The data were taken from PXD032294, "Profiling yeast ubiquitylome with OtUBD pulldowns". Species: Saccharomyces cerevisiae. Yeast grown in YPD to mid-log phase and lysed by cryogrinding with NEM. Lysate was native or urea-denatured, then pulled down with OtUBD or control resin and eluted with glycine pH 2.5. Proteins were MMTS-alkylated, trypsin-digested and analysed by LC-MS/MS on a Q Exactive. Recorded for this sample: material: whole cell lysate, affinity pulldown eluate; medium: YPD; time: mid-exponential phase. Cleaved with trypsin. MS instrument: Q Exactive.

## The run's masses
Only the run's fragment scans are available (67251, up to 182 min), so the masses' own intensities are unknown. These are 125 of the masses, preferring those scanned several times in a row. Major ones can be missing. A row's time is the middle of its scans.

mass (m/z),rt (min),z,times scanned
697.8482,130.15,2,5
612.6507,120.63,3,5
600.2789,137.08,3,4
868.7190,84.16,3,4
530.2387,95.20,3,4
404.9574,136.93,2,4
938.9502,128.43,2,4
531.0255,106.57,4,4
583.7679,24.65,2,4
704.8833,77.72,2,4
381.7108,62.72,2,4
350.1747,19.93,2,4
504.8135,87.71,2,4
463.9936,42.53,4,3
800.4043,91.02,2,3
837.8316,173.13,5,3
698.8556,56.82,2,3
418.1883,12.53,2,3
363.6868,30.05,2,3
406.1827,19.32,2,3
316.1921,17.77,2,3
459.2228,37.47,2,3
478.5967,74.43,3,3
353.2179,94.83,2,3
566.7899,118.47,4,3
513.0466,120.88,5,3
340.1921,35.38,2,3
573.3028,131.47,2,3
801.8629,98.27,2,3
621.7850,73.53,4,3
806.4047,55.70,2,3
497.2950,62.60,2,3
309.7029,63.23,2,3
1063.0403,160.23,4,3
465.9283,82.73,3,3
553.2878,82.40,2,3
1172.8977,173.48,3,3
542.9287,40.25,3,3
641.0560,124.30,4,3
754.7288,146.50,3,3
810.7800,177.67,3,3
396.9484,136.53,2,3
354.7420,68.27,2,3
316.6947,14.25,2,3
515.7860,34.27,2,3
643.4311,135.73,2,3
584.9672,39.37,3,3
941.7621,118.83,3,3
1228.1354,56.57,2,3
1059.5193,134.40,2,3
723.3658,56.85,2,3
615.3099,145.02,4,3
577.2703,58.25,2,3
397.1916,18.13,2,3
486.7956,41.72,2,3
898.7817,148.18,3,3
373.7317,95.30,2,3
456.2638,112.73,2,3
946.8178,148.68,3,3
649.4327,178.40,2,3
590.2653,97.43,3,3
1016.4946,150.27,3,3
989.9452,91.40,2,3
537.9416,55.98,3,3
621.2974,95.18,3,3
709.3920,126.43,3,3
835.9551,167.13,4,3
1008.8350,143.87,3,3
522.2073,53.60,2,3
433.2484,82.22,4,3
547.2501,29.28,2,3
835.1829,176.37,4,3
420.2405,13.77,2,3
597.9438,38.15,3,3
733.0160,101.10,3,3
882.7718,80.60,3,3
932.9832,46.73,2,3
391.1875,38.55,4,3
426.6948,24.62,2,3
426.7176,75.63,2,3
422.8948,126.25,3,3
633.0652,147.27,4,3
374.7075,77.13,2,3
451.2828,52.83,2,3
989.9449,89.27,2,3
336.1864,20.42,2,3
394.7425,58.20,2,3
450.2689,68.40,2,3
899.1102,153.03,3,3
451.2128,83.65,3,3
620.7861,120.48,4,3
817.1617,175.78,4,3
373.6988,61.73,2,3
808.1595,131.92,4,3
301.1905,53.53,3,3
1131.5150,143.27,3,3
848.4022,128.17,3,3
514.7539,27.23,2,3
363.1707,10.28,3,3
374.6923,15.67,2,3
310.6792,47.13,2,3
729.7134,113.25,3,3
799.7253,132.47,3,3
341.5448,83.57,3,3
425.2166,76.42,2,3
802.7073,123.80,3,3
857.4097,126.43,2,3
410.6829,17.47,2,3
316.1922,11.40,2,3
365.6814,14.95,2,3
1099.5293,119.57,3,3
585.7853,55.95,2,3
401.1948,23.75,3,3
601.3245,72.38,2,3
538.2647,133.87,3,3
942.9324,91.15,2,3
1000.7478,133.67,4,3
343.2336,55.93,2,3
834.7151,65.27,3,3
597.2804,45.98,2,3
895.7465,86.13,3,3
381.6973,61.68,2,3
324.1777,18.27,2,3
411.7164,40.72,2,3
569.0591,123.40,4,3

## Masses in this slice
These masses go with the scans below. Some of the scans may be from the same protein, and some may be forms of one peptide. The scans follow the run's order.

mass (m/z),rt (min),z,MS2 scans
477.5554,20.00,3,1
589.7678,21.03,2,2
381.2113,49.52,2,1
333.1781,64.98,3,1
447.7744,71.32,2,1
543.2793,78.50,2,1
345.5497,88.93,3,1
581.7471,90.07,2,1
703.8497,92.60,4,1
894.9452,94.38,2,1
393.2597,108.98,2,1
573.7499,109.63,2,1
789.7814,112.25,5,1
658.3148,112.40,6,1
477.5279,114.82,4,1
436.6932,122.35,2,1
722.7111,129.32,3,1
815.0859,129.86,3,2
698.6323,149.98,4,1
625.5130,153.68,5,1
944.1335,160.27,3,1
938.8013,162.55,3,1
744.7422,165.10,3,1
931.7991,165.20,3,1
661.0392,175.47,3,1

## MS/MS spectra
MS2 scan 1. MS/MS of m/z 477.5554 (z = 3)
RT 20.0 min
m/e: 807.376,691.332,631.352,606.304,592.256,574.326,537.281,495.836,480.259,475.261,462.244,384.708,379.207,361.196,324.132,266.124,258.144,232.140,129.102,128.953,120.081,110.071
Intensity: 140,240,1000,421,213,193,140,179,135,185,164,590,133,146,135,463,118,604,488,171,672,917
Potential peptides: {"HQLTGSNTDSNEK": "90%"}
Fragment ions: 110.071: immonium H, 129.102: y1-H2O, 258.144: y2-H2O, 266.124: b2, 361.196: b3-H2O, 379.207: b3, 462.244: b4-H2O, 480.259: b4, 537.281: b5, 592.256: y5, 606.304: b6-H2O

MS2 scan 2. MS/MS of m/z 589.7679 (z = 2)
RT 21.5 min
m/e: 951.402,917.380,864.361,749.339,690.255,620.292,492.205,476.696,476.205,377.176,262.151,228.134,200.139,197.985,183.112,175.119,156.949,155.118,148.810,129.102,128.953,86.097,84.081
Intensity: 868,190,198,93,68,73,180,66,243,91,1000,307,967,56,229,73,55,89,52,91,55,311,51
Potential peptides: {"NLSDEKN(+0.98)DSR": "99%"}
Fragment ions: 84.081: immonium K-NH3, 86.097: immonium L/I, 175.119: y1, 200.139: a2, 228.134: b2, 262.151: y2, 377.176: y3, 476.205: y8 2+, 492.205: y4, 620.292: y5, 749.339: y6, 864.361: y7, 917.380: b8, 951.402: y8

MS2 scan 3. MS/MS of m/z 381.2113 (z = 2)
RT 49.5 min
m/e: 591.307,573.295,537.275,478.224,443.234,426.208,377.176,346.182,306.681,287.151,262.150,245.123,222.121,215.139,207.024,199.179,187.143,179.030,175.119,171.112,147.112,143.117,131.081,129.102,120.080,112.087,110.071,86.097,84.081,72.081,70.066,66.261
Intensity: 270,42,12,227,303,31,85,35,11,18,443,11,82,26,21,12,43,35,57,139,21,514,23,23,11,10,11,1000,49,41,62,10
Potential peptides: {"GLLTDSR": "99%"}
Fragment ions: 86.097: immonium L/I, 112.087: immonium R-NH3, 143.117: a2, 171.112: b2, 175.119: y1, 187.143: LT-CO internal, 215.139: LT internal, 245.123: y2-NH3, 262.150: y2, 287.151: y5-H2O 2+, 377.176: y3, 478.224: y4, 573.295: y5-H2O, 591.307: y5

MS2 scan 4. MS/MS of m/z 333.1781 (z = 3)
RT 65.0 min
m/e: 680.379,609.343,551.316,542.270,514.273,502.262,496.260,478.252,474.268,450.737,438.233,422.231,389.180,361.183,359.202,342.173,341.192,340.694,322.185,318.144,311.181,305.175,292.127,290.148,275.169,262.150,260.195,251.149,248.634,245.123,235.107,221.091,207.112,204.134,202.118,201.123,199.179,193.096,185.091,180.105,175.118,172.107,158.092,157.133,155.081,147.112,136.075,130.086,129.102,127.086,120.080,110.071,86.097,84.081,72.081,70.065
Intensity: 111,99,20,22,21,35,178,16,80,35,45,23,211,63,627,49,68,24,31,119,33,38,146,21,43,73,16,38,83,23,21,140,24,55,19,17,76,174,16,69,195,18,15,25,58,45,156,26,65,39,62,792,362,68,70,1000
Potential peptides: {"PGYALHPSR": "99%"}
Fragment ions: 70.065: immonium P, 86.097: immonium L/I, 110.071: immonium H, 127.086: a2, 136.075: immonium Y, 155.081: b2, 158.092: y1-NH3, 175.118: y1, 180.105: y3 2+, 185.091: PS internal, 193.096: GY-CO internal, 207.112: YA-CO internal, 221.091: GY internal, 235.107: YA internal, 245.123: y2-NH3, 248.634: y4 2+, 251.149: LH internal, 262.150: y2, 290.148: a3, 292.127: GYA internal, 305.175: y5 2+, 318.144: b3, 322.185: ALH internal, 340.694: y6 2+, 341.192: y3-H2O, 342.173: y3-NH3, 359.202: y3, 361.183: a4, 389.180: b4, 450.737: y8 2+, 474.268: a5, 478.252: y4-H2O, 496.260: y4, 502.262: b5, 609.343: y5, 680.379: y6

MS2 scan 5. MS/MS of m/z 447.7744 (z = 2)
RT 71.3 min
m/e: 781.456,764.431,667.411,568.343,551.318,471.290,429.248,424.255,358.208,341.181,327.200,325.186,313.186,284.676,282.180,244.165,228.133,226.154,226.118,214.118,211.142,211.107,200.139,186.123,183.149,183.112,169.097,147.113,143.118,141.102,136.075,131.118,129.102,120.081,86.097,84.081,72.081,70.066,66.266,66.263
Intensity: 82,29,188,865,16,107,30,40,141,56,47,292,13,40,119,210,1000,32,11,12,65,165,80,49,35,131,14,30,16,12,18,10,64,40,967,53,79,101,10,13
Potential peptides: {"LNVPLNPK": "99%"}
Fragment ions: 70.066: immonium P, 72.081: immonium V, 84.081: immonium K-NH3, 86.097: immonium L/I, 129.102: y1-H2O, 147.113: y1, 183.149: PL-CO internal, 186.123: NV-CO internal, 200.139: a2, 211.107: b2-NH3, 211.142: PL internal, 214.118: NV internal, 226.154: y2-H2O, 228.133: b2, 244.165: y2, 284.676: y5 2+, 325.186: PLN internal, 327.200: b3, 341.181: y3-NH3, 358.208: y3, 424.255: b4, 471.290: y4, 551.318: y5-NH3, 568.343: y5, 667.411: y6, 764.431: y7-NH3, 781.456: y7

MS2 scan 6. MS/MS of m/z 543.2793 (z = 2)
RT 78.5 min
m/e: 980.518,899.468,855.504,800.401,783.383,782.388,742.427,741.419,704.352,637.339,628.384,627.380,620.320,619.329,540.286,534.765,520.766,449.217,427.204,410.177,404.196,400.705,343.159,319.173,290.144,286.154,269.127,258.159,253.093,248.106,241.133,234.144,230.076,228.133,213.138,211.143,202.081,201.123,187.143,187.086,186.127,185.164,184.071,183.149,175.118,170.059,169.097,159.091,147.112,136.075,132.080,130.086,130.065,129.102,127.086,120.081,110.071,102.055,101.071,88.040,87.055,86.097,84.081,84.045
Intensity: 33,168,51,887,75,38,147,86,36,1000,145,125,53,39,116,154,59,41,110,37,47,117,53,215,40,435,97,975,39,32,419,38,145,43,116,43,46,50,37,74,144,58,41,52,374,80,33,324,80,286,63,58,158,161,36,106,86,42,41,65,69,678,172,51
Potential peptides: {"WVYPLHDR": "99%"}
Fragment ions: 86.097: immonium L/I, 88.040: immonium D, 110.071: immonium H, 136.075: immonium Y, 159.091: immonium W, 175.118: y1, 183.149: PL-CO internal, 211.143: PL internal, 253.093: HD internal, 258.159: a2, 286.154: b2, 290.144: y2, 319.173: y5 2+, 400.705: y6 2+, 410.177: y3-NH3, 427.204: y3, 449.217: b3, 534.765: precursor-NH3 2+, 540.286: y4, 619.329: y5-H2O, 637.339: y5, 782.388: y6-H2O, 800.401: y6, 899.468: y7

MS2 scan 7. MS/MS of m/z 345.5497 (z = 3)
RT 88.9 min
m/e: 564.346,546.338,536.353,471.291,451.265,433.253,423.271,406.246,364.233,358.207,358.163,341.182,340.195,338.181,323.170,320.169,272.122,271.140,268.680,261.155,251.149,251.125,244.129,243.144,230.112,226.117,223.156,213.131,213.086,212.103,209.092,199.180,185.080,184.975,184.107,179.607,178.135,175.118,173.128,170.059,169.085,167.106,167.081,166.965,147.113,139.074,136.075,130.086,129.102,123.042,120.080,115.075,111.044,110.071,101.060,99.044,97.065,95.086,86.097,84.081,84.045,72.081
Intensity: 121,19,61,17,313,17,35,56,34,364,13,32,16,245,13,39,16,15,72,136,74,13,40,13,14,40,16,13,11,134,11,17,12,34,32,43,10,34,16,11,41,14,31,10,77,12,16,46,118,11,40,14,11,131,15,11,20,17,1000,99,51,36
Potential peptides: {"SLHLLIPNK": "99%"}
Fragment ions: 84.081: immonium K-NH3, 86.097: immonium L/I, 110.071: immonium H, 129.102: y1-H2O, 130.086: y1-NH3, 147.113: y1, 173.128: a2, 179.607: y3 2+, 184.107: PN-CO internal, 212.103: PN internal, 223.156: LH-CO internal, 243.144: y2-H2O, 244.129: y2-NH3, 251.149: LH internal, 261.155: y2, 320.169: b3-H2O, 338.181: b3, 340.195: y3-H2O, 341.182: y3-NH3, 358.207: y3, 364.233: LHL internal, 423.271: a4, 433.253: b4-H2O, 451.265: b4, 471.291: y4, 536.353: a5, 546.338: b5-H2O, 564.346: b5

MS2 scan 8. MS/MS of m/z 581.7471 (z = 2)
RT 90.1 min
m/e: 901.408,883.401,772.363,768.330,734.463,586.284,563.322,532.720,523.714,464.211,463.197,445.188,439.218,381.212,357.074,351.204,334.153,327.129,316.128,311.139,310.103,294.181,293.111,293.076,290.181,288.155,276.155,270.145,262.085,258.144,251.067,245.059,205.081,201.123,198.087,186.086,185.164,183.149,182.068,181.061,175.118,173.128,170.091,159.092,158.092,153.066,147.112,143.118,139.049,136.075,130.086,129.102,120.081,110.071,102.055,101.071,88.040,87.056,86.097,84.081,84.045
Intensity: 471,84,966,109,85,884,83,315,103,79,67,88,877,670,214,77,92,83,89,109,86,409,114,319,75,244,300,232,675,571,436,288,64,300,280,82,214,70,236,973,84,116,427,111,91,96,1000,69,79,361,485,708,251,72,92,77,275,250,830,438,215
Potential peptides: {"NM(+15.99)EWFYEK": "99%"}
Fragment ions: 84.045: immonium E-H2O, 84.081: immonium K-NH3, 87.056: a1, 102.055: immonium E, 120.081: immonium F, 129.102: y1-H2O, 130.086: y1-NH3, 136.075: immonium Y, 147.112: y1, 159.092: immonium W, 198.087: b2-CH4SO, 245.059: b2-NH3, 258.144: y2-H2O, 262.085: b2, 276.155: y2, 293.111: YE internal, 311.139: FY internal, 316.128: EW internal, 327.129: b3-CH4SO, 334.153: WF internal, 439.218: y3, 445.188: EWF-H2O internal, 463.197: EWF internal, 586.284: y4, 772.363: y5, 883.401: y6-H2O, 901.408: y6

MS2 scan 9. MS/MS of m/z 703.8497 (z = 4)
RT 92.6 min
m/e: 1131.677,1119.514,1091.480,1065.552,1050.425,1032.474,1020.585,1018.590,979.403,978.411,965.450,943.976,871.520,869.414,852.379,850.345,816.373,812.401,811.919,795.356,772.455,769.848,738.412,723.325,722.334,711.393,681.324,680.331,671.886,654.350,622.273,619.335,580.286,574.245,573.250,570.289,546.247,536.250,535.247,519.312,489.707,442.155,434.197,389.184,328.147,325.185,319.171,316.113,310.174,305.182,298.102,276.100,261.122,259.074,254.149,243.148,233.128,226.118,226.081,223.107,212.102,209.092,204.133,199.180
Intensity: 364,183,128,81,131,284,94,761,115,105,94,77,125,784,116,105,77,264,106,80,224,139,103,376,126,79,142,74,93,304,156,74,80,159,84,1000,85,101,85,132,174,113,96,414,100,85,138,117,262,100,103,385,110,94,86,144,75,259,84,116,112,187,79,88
Potential peptides: {"NKPTEPDNKLVAISDASYGNQPYYK": "90%"}
Fragment ions: 226.118: b2-NH3, 243.148: b2, 310.174: y2, 328.147: PTE internal, 389.184: QPY internal, 570.289: b5, 654.350: b12 2+, 681.324: y5-NH3, 795.356: y6-NH3, 811.919: b15 2+, 812.401: y6, 852.379: y7-NH3, 869.414: y7, 1032.474: y8, 1119.514: y9

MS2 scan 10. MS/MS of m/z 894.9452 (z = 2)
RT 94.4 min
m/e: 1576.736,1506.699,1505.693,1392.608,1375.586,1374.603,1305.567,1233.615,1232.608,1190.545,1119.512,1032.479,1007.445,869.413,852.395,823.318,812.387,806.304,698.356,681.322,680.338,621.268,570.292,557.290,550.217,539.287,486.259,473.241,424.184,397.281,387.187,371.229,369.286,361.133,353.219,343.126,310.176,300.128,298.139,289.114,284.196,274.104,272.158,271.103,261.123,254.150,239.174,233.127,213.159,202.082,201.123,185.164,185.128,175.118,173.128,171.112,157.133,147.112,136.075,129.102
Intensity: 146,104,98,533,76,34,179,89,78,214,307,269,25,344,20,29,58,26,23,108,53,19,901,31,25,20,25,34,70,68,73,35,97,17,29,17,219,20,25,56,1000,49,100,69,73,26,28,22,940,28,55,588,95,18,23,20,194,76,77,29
Potential peptides: {"LVAISDASYGNQPYYK": "50%", "IVAISDASYGNQPYYK": "50%"}
Fragment ions, taking the likeliest candidate: 129.102: y1-H2O, 136.075: immonium Y, 147.112: y1, 157.133: AI-CO internal, 171.112: VA internal, 173.128: IS-CO internal, 185.128: AI internal, 185.164: a2, 201.123: IS internal, 213.159: b2, 233.127: PY-CO internal, 254.150: AIS-H2O internal, 261.123: PY internal, 272.158: AIS internal, 274.104: SDA internal, 284.196: b3, 300.128: GNQ internal, 310.176: y2, 361.133: SDAS internal, 369.286: a4, 371.229: VAIS internal, 387.187: AISD internal, 397.281: b4, 424.184: PYY internal, 473.241: y3, 570.292: y4, 681.322: y5-NH3, 698.356: y5, 812.387: y6, 852.395: y7-NH3, 869.413: y7, 1032.479: y8, 1119.512: y9, 1190.545: y10, 1305.567: y11, 1374.603: y12-H2O, 1375.586: y12-NH3, 1392.608: y12, 1505.693: y13, 1506.699: y13 M+1, 1576.736: y14

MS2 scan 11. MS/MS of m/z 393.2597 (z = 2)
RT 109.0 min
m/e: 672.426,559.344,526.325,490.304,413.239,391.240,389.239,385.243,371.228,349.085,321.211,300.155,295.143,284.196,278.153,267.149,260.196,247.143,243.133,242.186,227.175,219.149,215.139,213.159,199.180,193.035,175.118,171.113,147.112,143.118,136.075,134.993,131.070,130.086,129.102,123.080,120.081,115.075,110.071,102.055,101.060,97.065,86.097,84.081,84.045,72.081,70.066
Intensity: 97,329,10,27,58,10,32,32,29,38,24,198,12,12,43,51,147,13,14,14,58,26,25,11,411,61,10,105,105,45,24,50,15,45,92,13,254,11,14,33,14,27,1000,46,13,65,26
Potential peptides: {"LLGLEIK": "50%", "ILGLEIK": "50%"}
Fragment ions, taking the likeliest candidate: 84.045: immonium E-H2O, 84.081: immonium K-NH3, 86.097: immonium L/I, 102.055: immonium E, 129.102: y1-H2O, 130.086: y1-NH3, 143.118: LG-CO internal, 147.112: y1, 171.113: LG internal, 199.180: a2, 215.139: LE-CO internal, 227.175: b2, 242.186: y2-H2O, 243.133: LE internal, 260.196: y2, 284.196: b3, 300.155: GLE internal, 371.228: y3-H2O, 389.239: y3, 413.239: LGLE internal, 526.325: b5, 559.344: y5, 672.426: y6

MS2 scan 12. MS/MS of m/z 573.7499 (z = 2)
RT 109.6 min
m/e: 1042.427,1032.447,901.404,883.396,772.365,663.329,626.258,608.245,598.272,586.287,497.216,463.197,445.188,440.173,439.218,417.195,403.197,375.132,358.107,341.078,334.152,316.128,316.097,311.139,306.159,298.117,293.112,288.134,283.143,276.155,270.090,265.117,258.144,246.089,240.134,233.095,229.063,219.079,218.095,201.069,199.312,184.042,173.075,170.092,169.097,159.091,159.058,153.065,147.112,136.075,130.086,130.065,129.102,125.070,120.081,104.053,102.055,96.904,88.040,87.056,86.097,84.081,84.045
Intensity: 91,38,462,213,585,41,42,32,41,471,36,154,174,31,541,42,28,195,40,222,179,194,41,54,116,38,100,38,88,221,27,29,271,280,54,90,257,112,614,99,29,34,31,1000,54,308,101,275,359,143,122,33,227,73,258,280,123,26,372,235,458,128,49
Against scan 8, this peptide measures about 15.99 Da lighter. Shared peaks include that scan's y1, y2, y3, y4, y5 and y6. Shifted by that mass: scan 8's b2 to 246.089.
Potential peptides: {"NMEWFYEK": "99%"}
Fragment ions: 84.045: immonium E-H2O, 84.081: immonium K-NH3, 87.056: a1, 102.055: immonium E, 104.053: immonium M, 120.081: immonium F, 129.102: y1-H2O, 130.086: y1-NH3, 136.075: immonium Y, 147.112: y1, 159.091: immonium W, 218.095: a2, 229.063: b2-NH3, 246.089: b2, 258.144: y2-H2O, 265.117: YE-CO internal, 276.155: y2, 283.143: FY-CO internal, 288.134: EW-CO internal, 293.112: YE internal, 298.117: EW-H2O internal, 306.159: WF-CO internal, 311.139: FY internal, 316.128: EW internal, 334.152: WF internal, 358.107: b3-NH3, 375.132: b3, 439.218: y3, 445.188: EWF-H2O internal, 463.197: EWF internal, 497.216: WFY internal, 586.287: y4, 626.258: EWFY internal, 772.365: y5, 883.396: y6-H2O, 901.404: y6, 1032.447: y7

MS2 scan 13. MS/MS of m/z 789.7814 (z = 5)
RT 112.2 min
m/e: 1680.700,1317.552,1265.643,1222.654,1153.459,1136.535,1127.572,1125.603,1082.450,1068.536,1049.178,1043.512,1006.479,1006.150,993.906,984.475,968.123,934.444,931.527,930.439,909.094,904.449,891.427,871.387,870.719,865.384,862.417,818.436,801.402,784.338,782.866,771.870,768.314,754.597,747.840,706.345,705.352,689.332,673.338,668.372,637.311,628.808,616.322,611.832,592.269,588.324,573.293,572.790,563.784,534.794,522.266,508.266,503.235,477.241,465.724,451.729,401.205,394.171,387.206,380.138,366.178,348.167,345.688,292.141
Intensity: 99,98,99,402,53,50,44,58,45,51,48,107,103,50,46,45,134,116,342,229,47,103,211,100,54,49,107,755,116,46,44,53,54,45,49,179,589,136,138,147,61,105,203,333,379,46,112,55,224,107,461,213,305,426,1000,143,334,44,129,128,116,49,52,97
Potential peptides: {"HDLHLGQELTESTVNHTNHSDDELPGHLLLDSGASR": "99%"}
Fragment ions: 292.141: PGH internal, 348.167: b3-H2O, 366.178: b3, 401.205: b7 2+, 465.724: b8 2+, 477.241: y5, 503.235: b4, 522.266: b9 2+, 534.794: y10 2+, 563.784: b10-H2O 2+, 572.790: b10 2+, 588.324: a5, 592.269: y6, 611.832: y12 2+, 616.322: b5, 637.311: b11 2+, 668.372: y13 2+, 673.338: b6, 705.352: y7, 801.402: b7, 818.436: y8, 862.417: y24 3+, 870.719: b23 3+, 891.427: y17 2+, 930.439: b8, 931.527: y9, 934.444: y26 3+, 968.123: y27 3+, 1125.603: y11, 1222.654: y12

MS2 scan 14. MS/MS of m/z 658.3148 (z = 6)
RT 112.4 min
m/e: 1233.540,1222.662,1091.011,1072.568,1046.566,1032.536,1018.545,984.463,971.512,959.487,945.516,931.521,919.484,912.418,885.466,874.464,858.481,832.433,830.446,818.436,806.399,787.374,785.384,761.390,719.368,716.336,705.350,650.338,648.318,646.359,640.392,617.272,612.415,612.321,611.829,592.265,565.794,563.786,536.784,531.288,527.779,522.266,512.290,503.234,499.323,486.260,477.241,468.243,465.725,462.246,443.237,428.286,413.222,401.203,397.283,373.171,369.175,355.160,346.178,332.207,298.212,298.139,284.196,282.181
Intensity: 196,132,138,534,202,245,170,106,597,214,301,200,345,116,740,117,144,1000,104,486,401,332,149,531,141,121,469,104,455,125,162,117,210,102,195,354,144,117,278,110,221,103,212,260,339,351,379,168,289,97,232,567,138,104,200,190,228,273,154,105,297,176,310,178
The same neutral mass as scan 13, in a different charge state and at about the same time. The peaks in common include scan 13's b9 2+, y5, y6, y7, y8, y9, y12 and y12 2+.
Potential peptides: {"HDLHLGQELTESTVNHTNHSDDELPGHLLLDSGASR": "90%"}
Fragment ions: 401.203: b7 2+, 465.725: b8 2+, 477.241: y5, 503.234: b4, 522.266: b9 2+, 563.786: b10-H2O 2+, 592.265: y6, 611.829: y12 2+, 705.350: y7, 818.436: y8, 931.521: y9, 1222.662: y12

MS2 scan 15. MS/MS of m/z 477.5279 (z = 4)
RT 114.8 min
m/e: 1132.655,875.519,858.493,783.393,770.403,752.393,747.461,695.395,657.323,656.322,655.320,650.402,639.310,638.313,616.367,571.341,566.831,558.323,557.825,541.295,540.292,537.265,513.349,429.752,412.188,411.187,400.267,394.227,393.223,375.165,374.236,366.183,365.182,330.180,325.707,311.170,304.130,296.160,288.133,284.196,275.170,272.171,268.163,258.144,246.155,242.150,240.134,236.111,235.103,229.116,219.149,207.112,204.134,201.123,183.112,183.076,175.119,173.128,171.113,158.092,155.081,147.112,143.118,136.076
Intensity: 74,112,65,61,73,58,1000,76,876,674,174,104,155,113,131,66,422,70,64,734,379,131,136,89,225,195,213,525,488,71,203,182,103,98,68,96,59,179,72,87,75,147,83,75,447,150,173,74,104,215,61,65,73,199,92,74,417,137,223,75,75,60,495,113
Potential peptides: {"AVLSFSAVGSLQPHIKPR": "99%"}
Fragment ions: 143.118: a2, 158.092: y1-NH3, 171.113: b2, 175.119: y1, 240.134: SAV-H2O internal, 258.144: SAV internal, 272.171: y2, 284.196: b3, 325.707: y5 2+, 374.236: y6 2+, 400.267: y3, 429.752: y7-NH3 2+, 513.349: y4, 557.825: y10-H2O 2+, 558.323: y10-NH3 2+, 566.831: y10 2+, 616.367: y11 2+, 650.402: y5, 695.395: y13 2+, 747.461: y6, 858.493: y7-NH3, 875.519: y7, 1132.655: y10

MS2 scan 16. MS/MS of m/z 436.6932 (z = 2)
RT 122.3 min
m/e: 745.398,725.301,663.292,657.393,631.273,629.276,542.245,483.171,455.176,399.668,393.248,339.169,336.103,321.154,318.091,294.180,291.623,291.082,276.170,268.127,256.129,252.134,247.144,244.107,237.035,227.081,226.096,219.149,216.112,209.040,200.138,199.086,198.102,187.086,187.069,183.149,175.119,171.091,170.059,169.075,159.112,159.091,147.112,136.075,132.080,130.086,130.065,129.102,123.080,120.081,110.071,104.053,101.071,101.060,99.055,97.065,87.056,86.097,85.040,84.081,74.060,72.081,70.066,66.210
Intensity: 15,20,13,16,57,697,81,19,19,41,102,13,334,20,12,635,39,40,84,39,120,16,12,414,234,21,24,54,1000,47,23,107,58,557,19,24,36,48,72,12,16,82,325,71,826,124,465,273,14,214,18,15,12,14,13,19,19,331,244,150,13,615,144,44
Potential peptides: {"GWSC(+45.99)VFK": "99%"}
Fragment ions: 72.081: immonium V, 84.081: immonium K-NH3, 120.081: immonium F, 129.102: y1-H2O, 130.086: y1-NH3, 147.112: y1, 159.091: immonium W, 209.040: SC(+45.99)-CO internal, 216.112: a2, 219.149: VF-CO internal, 226.096: b2-H2O, 237.035: SC(+45.99) internal, 244.107: b2, 247.144: VF internal, 276.170: y2-H2O, 294.180: y2, 318.091: SC(+45.99)V-H2O internal, 336.103: SC(+45.99)V internal, 393.248: y3, 399.668: y6-NH3 2+, 483.171: SC(+45.99)VF internal, 542.245: y4, 629.276: y5

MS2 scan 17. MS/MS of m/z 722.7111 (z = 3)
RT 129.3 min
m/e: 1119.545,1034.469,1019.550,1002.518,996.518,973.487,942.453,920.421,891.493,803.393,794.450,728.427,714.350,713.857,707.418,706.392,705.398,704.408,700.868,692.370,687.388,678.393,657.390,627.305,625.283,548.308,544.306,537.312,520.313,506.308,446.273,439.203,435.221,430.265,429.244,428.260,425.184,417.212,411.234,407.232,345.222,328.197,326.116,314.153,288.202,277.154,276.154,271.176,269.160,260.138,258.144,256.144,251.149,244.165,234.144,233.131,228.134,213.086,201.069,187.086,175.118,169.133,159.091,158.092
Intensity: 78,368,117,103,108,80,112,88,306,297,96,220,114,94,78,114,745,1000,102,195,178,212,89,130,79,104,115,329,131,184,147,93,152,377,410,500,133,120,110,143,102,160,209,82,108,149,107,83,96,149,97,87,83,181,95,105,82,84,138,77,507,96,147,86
Potential peptides: no confident match

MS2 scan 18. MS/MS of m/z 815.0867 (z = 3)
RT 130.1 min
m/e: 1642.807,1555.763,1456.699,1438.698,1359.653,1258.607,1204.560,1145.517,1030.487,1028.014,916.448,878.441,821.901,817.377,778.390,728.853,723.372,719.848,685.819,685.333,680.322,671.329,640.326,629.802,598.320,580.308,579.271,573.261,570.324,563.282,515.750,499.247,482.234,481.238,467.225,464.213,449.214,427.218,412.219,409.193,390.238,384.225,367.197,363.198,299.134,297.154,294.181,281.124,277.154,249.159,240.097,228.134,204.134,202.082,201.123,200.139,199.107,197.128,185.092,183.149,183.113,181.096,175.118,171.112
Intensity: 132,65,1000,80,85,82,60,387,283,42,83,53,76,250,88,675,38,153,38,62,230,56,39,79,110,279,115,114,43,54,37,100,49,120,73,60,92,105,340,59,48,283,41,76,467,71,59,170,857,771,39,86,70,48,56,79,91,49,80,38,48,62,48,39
Potential peptides: {"YLLPSNISVPTIN(+0.98)NVHTSESTR": "99%"}
Fragment ions: 171.112: PT-CO internal, 175.118: y1, 181.096: PT-H2O internal, 183.113: IS-H2O internal, 185.092: PS internal, 197.128: VP internal, 199.107: PT internal, 200.139: NI-CO internal, 201.123: IS internal, 202.082: SN internal, 228.134: NI internal, 249.159: a2, 277.154: b2, 281.124: PSN-H2O internal, 299.134: PSN internal, 363.198: y3, 390.238: b3, 409.193: y7 2+, 412.219: LPSN internal, 427.218: PTIN(+0.98) internal, 499.247: PSNIS internal, 515.750: y9 2+, 573.261: y10 2+, 579.271: y5, 598.320: PSNISV internal, 629.802: y11 2+, 640.326: PTIN(+0.98)NV internal, 680.322: y6, 719.848: y13-H2O 2+, 728.853: y13 2+, 778.390: y14 2+, 817.377: y7, 821.901: y15 2+, 878.441: y16 2+, 916.448: y8, 1030.487: y9, 1145.517: y10, 1258.607: y11, 1359.653: y12, 1438.698: y13-H2O, 1456.699: y13, 1555.763: y14, 1642.807: y15

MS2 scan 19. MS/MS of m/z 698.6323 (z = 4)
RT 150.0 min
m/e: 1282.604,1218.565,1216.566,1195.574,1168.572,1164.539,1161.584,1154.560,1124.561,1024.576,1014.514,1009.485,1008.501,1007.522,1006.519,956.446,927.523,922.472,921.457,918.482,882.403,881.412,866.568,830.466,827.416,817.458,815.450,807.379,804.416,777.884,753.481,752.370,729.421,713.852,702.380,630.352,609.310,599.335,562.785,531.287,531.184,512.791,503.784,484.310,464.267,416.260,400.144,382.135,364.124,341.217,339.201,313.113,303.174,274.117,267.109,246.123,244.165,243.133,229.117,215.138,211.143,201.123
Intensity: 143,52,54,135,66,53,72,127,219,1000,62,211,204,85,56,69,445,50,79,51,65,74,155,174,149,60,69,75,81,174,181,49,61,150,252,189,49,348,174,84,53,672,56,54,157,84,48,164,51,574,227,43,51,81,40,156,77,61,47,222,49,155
Potential peptides: {"KLELDPNC(+45.99)KEPLQVLPPTVVDQIR picked at isotope +1": "99%"}
Fragment ions: 201.123: TV internal, 211.143: PL internal, 215.138: LE-CO internal, 229.117: LD internal, 243.133: LE internal, 339.201: PLQ internal, 341.217: LQV internal, 416.260: y3, 464.267: y8 2+, 484.310: b4, 503.784: y9-H2O 2+, 512.791: y9 2+, 531.287: y4, 599.335: b5, 630.352: y5, 713.852: b12 2+, 729.421: y6, 777.884: b13 2+, 827.416: b14 2+, 830.466: y7, 927.523: y8, 1024.576: y9, 1216.566: b10

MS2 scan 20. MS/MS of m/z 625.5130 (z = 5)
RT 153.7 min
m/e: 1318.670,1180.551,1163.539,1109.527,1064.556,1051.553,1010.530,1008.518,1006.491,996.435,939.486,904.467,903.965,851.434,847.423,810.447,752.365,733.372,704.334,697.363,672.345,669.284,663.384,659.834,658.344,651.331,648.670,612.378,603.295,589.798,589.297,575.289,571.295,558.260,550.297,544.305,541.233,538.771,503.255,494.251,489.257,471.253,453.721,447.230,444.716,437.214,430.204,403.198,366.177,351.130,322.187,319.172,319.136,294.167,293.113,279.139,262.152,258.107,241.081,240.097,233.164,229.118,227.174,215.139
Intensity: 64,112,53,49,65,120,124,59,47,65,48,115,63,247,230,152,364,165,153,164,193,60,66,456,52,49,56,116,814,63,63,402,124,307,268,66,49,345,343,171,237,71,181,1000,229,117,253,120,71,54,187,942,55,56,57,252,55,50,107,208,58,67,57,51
Potential peptides: {"HRHLNM(+15.99)TVAELFLDIHAIYEEQQGSR": "99%"}
Fragment ions: 229.118: LD internal, 240.097: EQ-H2O internal, 258.107: EQ internal, 262.152: y2, 279.139: y5-H2O 2+, 293.113: YE internal, 294.167: b2, 319.172: y3, 322.187: IHA internal, 366.177: DIH internal, 403.198: b6 2+, 430.204: y4-NH3, 437.214: DIHA internal, 444.716: b7-H2O 2+, 447.230: y4, 453.721: b7 2+, 489.257: b12 3+, 494.251: b8-H2O 2+, 503.255: b8 2+, 538.771: b9 2+, 544.305: b4, 558.260: y5-NH3, 575.289: y5, 603.295: b10 2+, 648.670: b16 3+, 651.331: b11-NH3 2+, 658.344: b5, 659.834: b11 2+, 672.345: b17 3+, 704.334: y6, 733.372: b12 2+, 847.423: b14 2+, 903.965: b15 2+, 904.467: b15 2+ M+1, 996.435: y8, 1064.556: b18 2+, 1109.527: y9, 1163.539: y10-NH3, 1180.551: y10, 1318.670: b11

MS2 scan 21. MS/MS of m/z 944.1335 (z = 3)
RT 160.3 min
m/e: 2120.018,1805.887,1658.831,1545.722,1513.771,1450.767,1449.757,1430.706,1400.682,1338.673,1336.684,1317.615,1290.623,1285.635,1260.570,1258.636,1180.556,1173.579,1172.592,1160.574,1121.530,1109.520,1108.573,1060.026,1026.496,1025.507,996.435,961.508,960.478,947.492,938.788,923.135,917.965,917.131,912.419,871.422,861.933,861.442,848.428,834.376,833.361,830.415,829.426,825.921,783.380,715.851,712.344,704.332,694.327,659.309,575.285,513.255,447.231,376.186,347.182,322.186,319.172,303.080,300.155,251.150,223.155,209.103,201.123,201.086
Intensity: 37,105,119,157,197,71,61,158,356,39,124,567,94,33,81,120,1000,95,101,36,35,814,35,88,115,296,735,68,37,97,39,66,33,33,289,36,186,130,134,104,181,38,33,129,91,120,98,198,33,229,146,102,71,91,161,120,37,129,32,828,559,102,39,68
Compared with scan 20, this peptide measures about 293.15 Da lighter. Recurring here: that scan's y3, y4, y5, y6, y8, y9 and y10. Shifted by that mass, divided by the ion's charge: scan 20's b4 to 251.150 (b2 here), b11 to 1025.507 (b9 here), b11 2+ to 513.255 (b9 2+ here), b18 2+ to 917.965 (b16 2+ here).
Potential peptides: {"HLNM(+15.99)TVAELFLDIHAIYEEQQGSR": "99%"}
Fragment ions: 201.086: AE internal, 201.123: TV internal, 209.103: HA internal, 223.155: a2, 251.150: b2, 300.155: VAE internal, 319.172: y3, 322.186: IHA internal, 347.182: b3-H2O, 376.186: FLD internal, 447.231: y4, 513.255: b9 2+, 575.285: y5, 659.309: y11 2+, 694.327: b6-H2O, 704.332: y6, 712.344: b6, 715.851: y12 2+, 783.380: b7, 825.921: b14 2+, 833.361: y7, 848.428: b8-CH4SO, 861.442: b15 2+, 912.419: b8, 917.965: b16 2+, 961.508: b9-CH4SO, 996.435: y8, 1025.507: b9, 1060.026: y18 2+, 1108.573: b10-CH4SO, 1109.520: y9, 1172.592: b10, 1180.556: y10, 1290.623: y22 2+, 1317.615: y11, 1336.684: b12-CH4SO, 1400.682: b12, 1430.706: y12, 1513.771: b13, 1545.722: y13, 1658.831: y14, 1805.887: y15

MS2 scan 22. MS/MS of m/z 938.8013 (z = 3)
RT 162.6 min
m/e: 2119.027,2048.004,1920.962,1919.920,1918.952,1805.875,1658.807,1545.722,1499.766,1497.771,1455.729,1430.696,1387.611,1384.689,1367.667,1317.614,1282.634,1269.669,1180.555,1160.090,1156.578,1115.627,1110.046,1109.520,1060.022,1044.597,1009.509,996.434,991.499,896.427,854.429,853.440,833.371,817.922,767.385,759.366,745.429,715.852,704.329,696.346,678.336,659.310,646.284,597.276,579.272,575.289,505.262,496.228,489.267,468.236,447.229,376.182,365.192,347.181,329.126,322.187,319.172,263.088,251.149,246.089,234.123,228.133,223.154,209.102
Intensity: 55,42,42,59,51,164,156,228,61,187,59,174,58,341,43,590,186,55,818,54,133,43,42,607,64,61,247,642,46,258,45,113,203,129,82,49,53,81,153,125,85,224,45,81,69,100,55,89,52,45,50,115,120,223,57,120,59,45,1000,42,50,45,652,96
Relative to scan 21, the neutral mass is about 16.00 Da lighter. Recurring here: scan 21's y11, y11 2+, y12, y12 2+, y13, y14, y15 and y18 2+. Moved by the same mass, divided by the ion's charge: that scan's b6 to 696.346, b7 to 767.385, b8 to 896.427, b9 to 1009.509, b9 2+ to 505.262.
Potential peptides: {"HLNMTVAELFLDIHAIYEEQQGSR": "99%"}
Fragment ions: 209.102: HA internal, 223.154: a2, 228.133: LN internal, 246.089: NM internal, 251.149: b2, 319.172: y3, 322.187: IHA internal, 347.181: b3-H2O, 365.192: b3, 376.182: FLD internal, 447.229: y4, 468.236: a4, 489.267: LFLD internal, 496.228: b4, 505.262: b9 2+, 575.289: y5, 579.272: b5-H2O, 597.276: b5, 659.310: y11 2+, 678.336: b6-H2O, 696.346: b6, 704.329: y6, 715.852: y12 2+, 767.385: b7, 817.922: b14 2+, 833.371: y7, 853.440: b15 2+, 896.427: b8, 996.434: y8, 1009.509: b9, 1060.022: y18 2+, 1109.520: y9, 1156.578: b10, 1160.090: y20 2+, 1180.555: y10, 1269.669: b11, 1317.614: y11, 1367.667: b12-NH3, 1384.689: b12, 1430.696: y12, 1497.771: b13, 1545.722: y13, 1658.807: y14, 1805.875: y15, 1918.952: y16, 2048.004: y17, 2119.027: y18

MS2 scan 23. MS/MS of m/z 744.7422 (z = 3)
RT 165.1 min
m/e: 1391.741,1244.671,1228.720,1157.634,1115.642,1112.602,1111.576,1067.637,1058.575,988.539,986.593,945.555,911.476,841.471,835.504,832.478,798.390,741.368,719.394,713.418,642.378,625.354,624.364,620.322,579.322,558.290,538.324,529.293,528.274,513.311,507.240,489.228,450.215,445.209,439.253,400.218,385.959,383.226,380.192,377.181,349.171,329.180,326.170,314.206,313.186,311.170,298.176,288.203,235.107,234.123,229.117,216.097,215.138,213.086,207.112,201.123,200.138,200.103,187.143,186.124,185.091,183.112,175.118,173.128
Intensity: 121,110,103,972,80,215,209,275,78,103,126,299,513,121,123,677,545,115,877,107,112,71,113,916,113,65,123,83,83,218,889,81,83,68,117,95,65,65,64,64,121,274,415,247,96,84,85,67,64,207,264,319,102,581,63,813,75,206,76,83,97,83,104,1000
Potential peptides: {"SIISQLAQFSPDIIVIGTSDK": "99%"}
Fragment ions: 173.128: a2, 183.112: b2-H2O, 185.091: SP internal, 200.103: AQ internal, 201.123: b2, 207.112: FS-CO internal, 213.086: PD internal, 216.097: SQ internal, 229.117: DI internal, 235.107: FS internal, 311.170: ISQ-H2O internal, 313.186: QLA internal, 314.206: b3, 326.170: PDI internal, 329.180: ISQ internal, 349.171: y3, 383.226: b4-H2O, 400.218: SQLA internal, 439.253: PDII internal, 450.215: y4, 489.228: y5-H2O, 507.240: y5, 529.293: b5, 538.324: PDIIV internal, 579.322: y11 2+, 620.322: y6, 624.364: b6-H2O, 625.354: b6-NH3, 642.378: b6, 713.418: b7, 719.394: y7, 832.478: y8, 841.471: b8, 945.555: y9, 988.539: b9, 1157.634: y11, 1244.671: y12, 1391.741: y13

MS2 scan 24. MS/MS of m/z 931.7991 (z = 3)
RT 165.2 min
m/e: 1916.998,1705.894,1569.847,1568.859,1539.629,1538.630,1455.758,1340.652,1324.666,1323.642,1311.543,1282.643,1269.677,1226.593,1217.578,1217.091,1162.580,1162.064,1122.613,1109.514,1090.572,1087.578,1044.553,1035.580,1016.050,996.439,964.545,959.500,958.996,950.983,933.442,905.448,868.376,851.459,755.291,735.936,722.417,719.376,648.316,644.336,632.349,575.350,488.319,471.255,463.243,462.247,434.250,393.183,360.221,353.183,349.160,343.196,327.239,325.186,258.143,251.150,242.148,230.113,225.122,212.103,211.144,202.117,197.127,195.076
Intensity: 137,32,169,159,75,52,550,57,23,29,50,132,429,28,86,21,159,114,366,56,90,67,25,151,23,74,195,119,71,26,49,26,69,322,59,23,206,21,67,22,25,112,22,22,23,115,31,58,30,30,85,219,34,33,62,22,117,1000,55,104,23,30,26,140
Potential peptides: {"TQLQC(+45.99)SGLPNHLWFSAIEFSTIVR": "99%"}
Fragment ions: 202.117: a2, 211.144: LP internal, 212.103: b2-H2O, 230.113: b2, 242.148: QL internal, 251.150: HL internal, 258.143: SGL internal, 325.186: b3-H2O, 343.196: b3, 349.160: PNH internal, 462.247: LPNH internal, 471.255: b4, 488.319: y4, 575.350: y5, 719.376: y12-H2O 2+, 722.417: y6, 851.459: y7, 958.996: y16 2+, 959.500: y16 2+ M+1, 964.545: y8, 1035.580: y9, 1087.578: y19 2+, 1122.613: y10, 1162.064: y20 2+, 1217.091: y21-H2O 2+, 1217.578: y21-NH3 2+, 1269.677: y11, 1282.643: y22 2+, 1455.758: y12, 1705.894: y14, 1916.998: y16

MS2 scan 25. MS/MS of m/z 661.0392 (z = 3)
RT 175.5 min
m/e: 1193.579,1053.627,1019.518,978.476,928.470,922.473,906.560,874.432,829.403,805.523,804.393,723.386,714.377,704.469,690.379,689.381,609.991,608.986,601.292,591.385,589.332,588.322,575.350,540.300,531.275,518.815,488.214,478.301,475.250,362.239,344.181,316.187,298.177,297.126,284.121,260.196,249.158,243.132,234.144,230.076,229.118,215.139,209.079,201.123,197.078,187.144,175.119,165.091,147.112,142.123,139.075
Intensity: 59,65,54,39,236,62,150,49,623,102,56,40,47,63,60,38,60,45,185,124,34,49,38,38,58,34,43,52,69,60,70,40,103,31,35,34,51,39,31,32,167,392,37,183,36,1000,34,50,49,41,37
Potential peptides: {"REDSILDVFTTILAFIK": "99%"}
Fragment ions: 147.112: y1, 260.196: y2, 298.177: TTI-H2O internal, 316.187: TTI internal, 478.301: y4, 591.385: y5, 601.292: b5, 704.469: y6, 714.377: b6, 805.523: y7, 829.403: b7, 906.560: y8, 928.470: b8, 1053.627: y9

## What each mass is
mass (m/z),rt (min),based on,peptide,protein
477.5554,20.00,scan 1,HQLTGSNTDSNEK,PEP3
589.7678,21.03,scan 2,NLSDEKN(+0.98)DSR,TY1B-ER1 (or a close relative)
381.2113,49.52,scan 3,GLLTDSR,TY1B-ER1 (or a close relative)
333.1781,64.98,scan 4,PGYALHPSR,TY1B-ER1 (or a close relative)
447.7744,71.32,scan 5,LNVPLNPK,TY1B-ER1 (or a close relative)
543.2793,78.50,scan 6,WVYPLHDR,TY1B-ER1 (or a close relative)
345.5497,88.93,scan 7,SLHLLIPNK,TFB2
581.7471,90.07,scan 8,NM(+15.99)EWFYEK,DIP5
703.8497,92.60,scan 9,NKPTEPDNKLVAISDASYGNQPYYK,TY1B-ER1 (or a close relative)
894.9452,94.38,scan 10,LVAISDASYGNQPYYK (I or L uncertain),TY1B-ER1 (or a close relative)
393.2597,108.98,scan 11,LLGLEIK (I or L uncertain),TY1B-ER1 (or a close relative)
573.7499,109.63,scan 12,NMEWFYEK,DIP5
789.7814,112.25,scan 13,HDLHLGQELTESTVNHTNHSDDELPGHLLLDSGASR,TY1B-ER1 (or a close relative)
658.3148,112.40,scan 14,HDLHLGQELTESTVNHTNHSDDELPGHLLLDSGASR,TY1B-ER1 (or a close relative)
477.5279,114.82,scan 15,AVLSFSAVGSLQPHIKPR,MEU1
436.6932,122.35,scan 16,GWSC(+45.99)VFK,TY1B-ER1 (or a close relative)
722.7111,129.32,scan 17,unknown,-
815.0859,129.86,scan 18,YLLPSNISVPTIN(+0.98)NVHTSESTR,TY1B-ER1 (or a close relative)
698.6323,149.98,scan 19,KLELDPNC(+45.99)KEPLQVLPPTVVDQIR picked at isotope +1,TFB2
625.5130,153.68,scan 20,HRHLNM(+15.99)TVAELFLDIHAIYEEQQGSR,TY1B-ER1 (or a close relative)
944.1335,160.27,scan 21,HLNM(+15.99)TVAELFLDIHAIYEEQQGSR,TY1B-ER1 (or a close relative)
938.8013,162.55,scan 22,HLNMTVAELFLDIHAIYEEQQGSR,TY1B-ER1 (or a close relative)
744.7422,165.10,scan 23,SIISQLAQFSPDIIVIGTSDK,PBA1
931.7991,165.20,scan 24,TQLQC(+45.99)SGLPNHLWFSAIEFSTIVR,TY1B-ER1 (or a close relative)
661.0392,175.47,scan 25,REDSILDVFTTILAFIK,TY1B-ER1 (or a close relative)

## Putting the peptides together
- Scans 2, 3, 4, 5, 6, 9, 10, 11, 13, 14, 16, 18, 20, 21, 22, 24 and 25: 15 peptides of Transposon Ty1-ER1 Gag-Pol polyprotein (TY1B-ER1, Q03612). These scans cover residues 329-354, 363-372, 431-466, 570-591, 699-723, 784-807, 857-865, 1410-1416, 1468-1474, 1496-1503, 1596-1620 and 1681-1687 of its 1755 residues. Each could also come from a close relative.
- Scans 7 and 19: 2 peptides of General transcription and DNA repair factor IIH subunit TFB2 (TFB2, Q02939). These scans cover residues 83-91 and 419-442 of its 513 residues.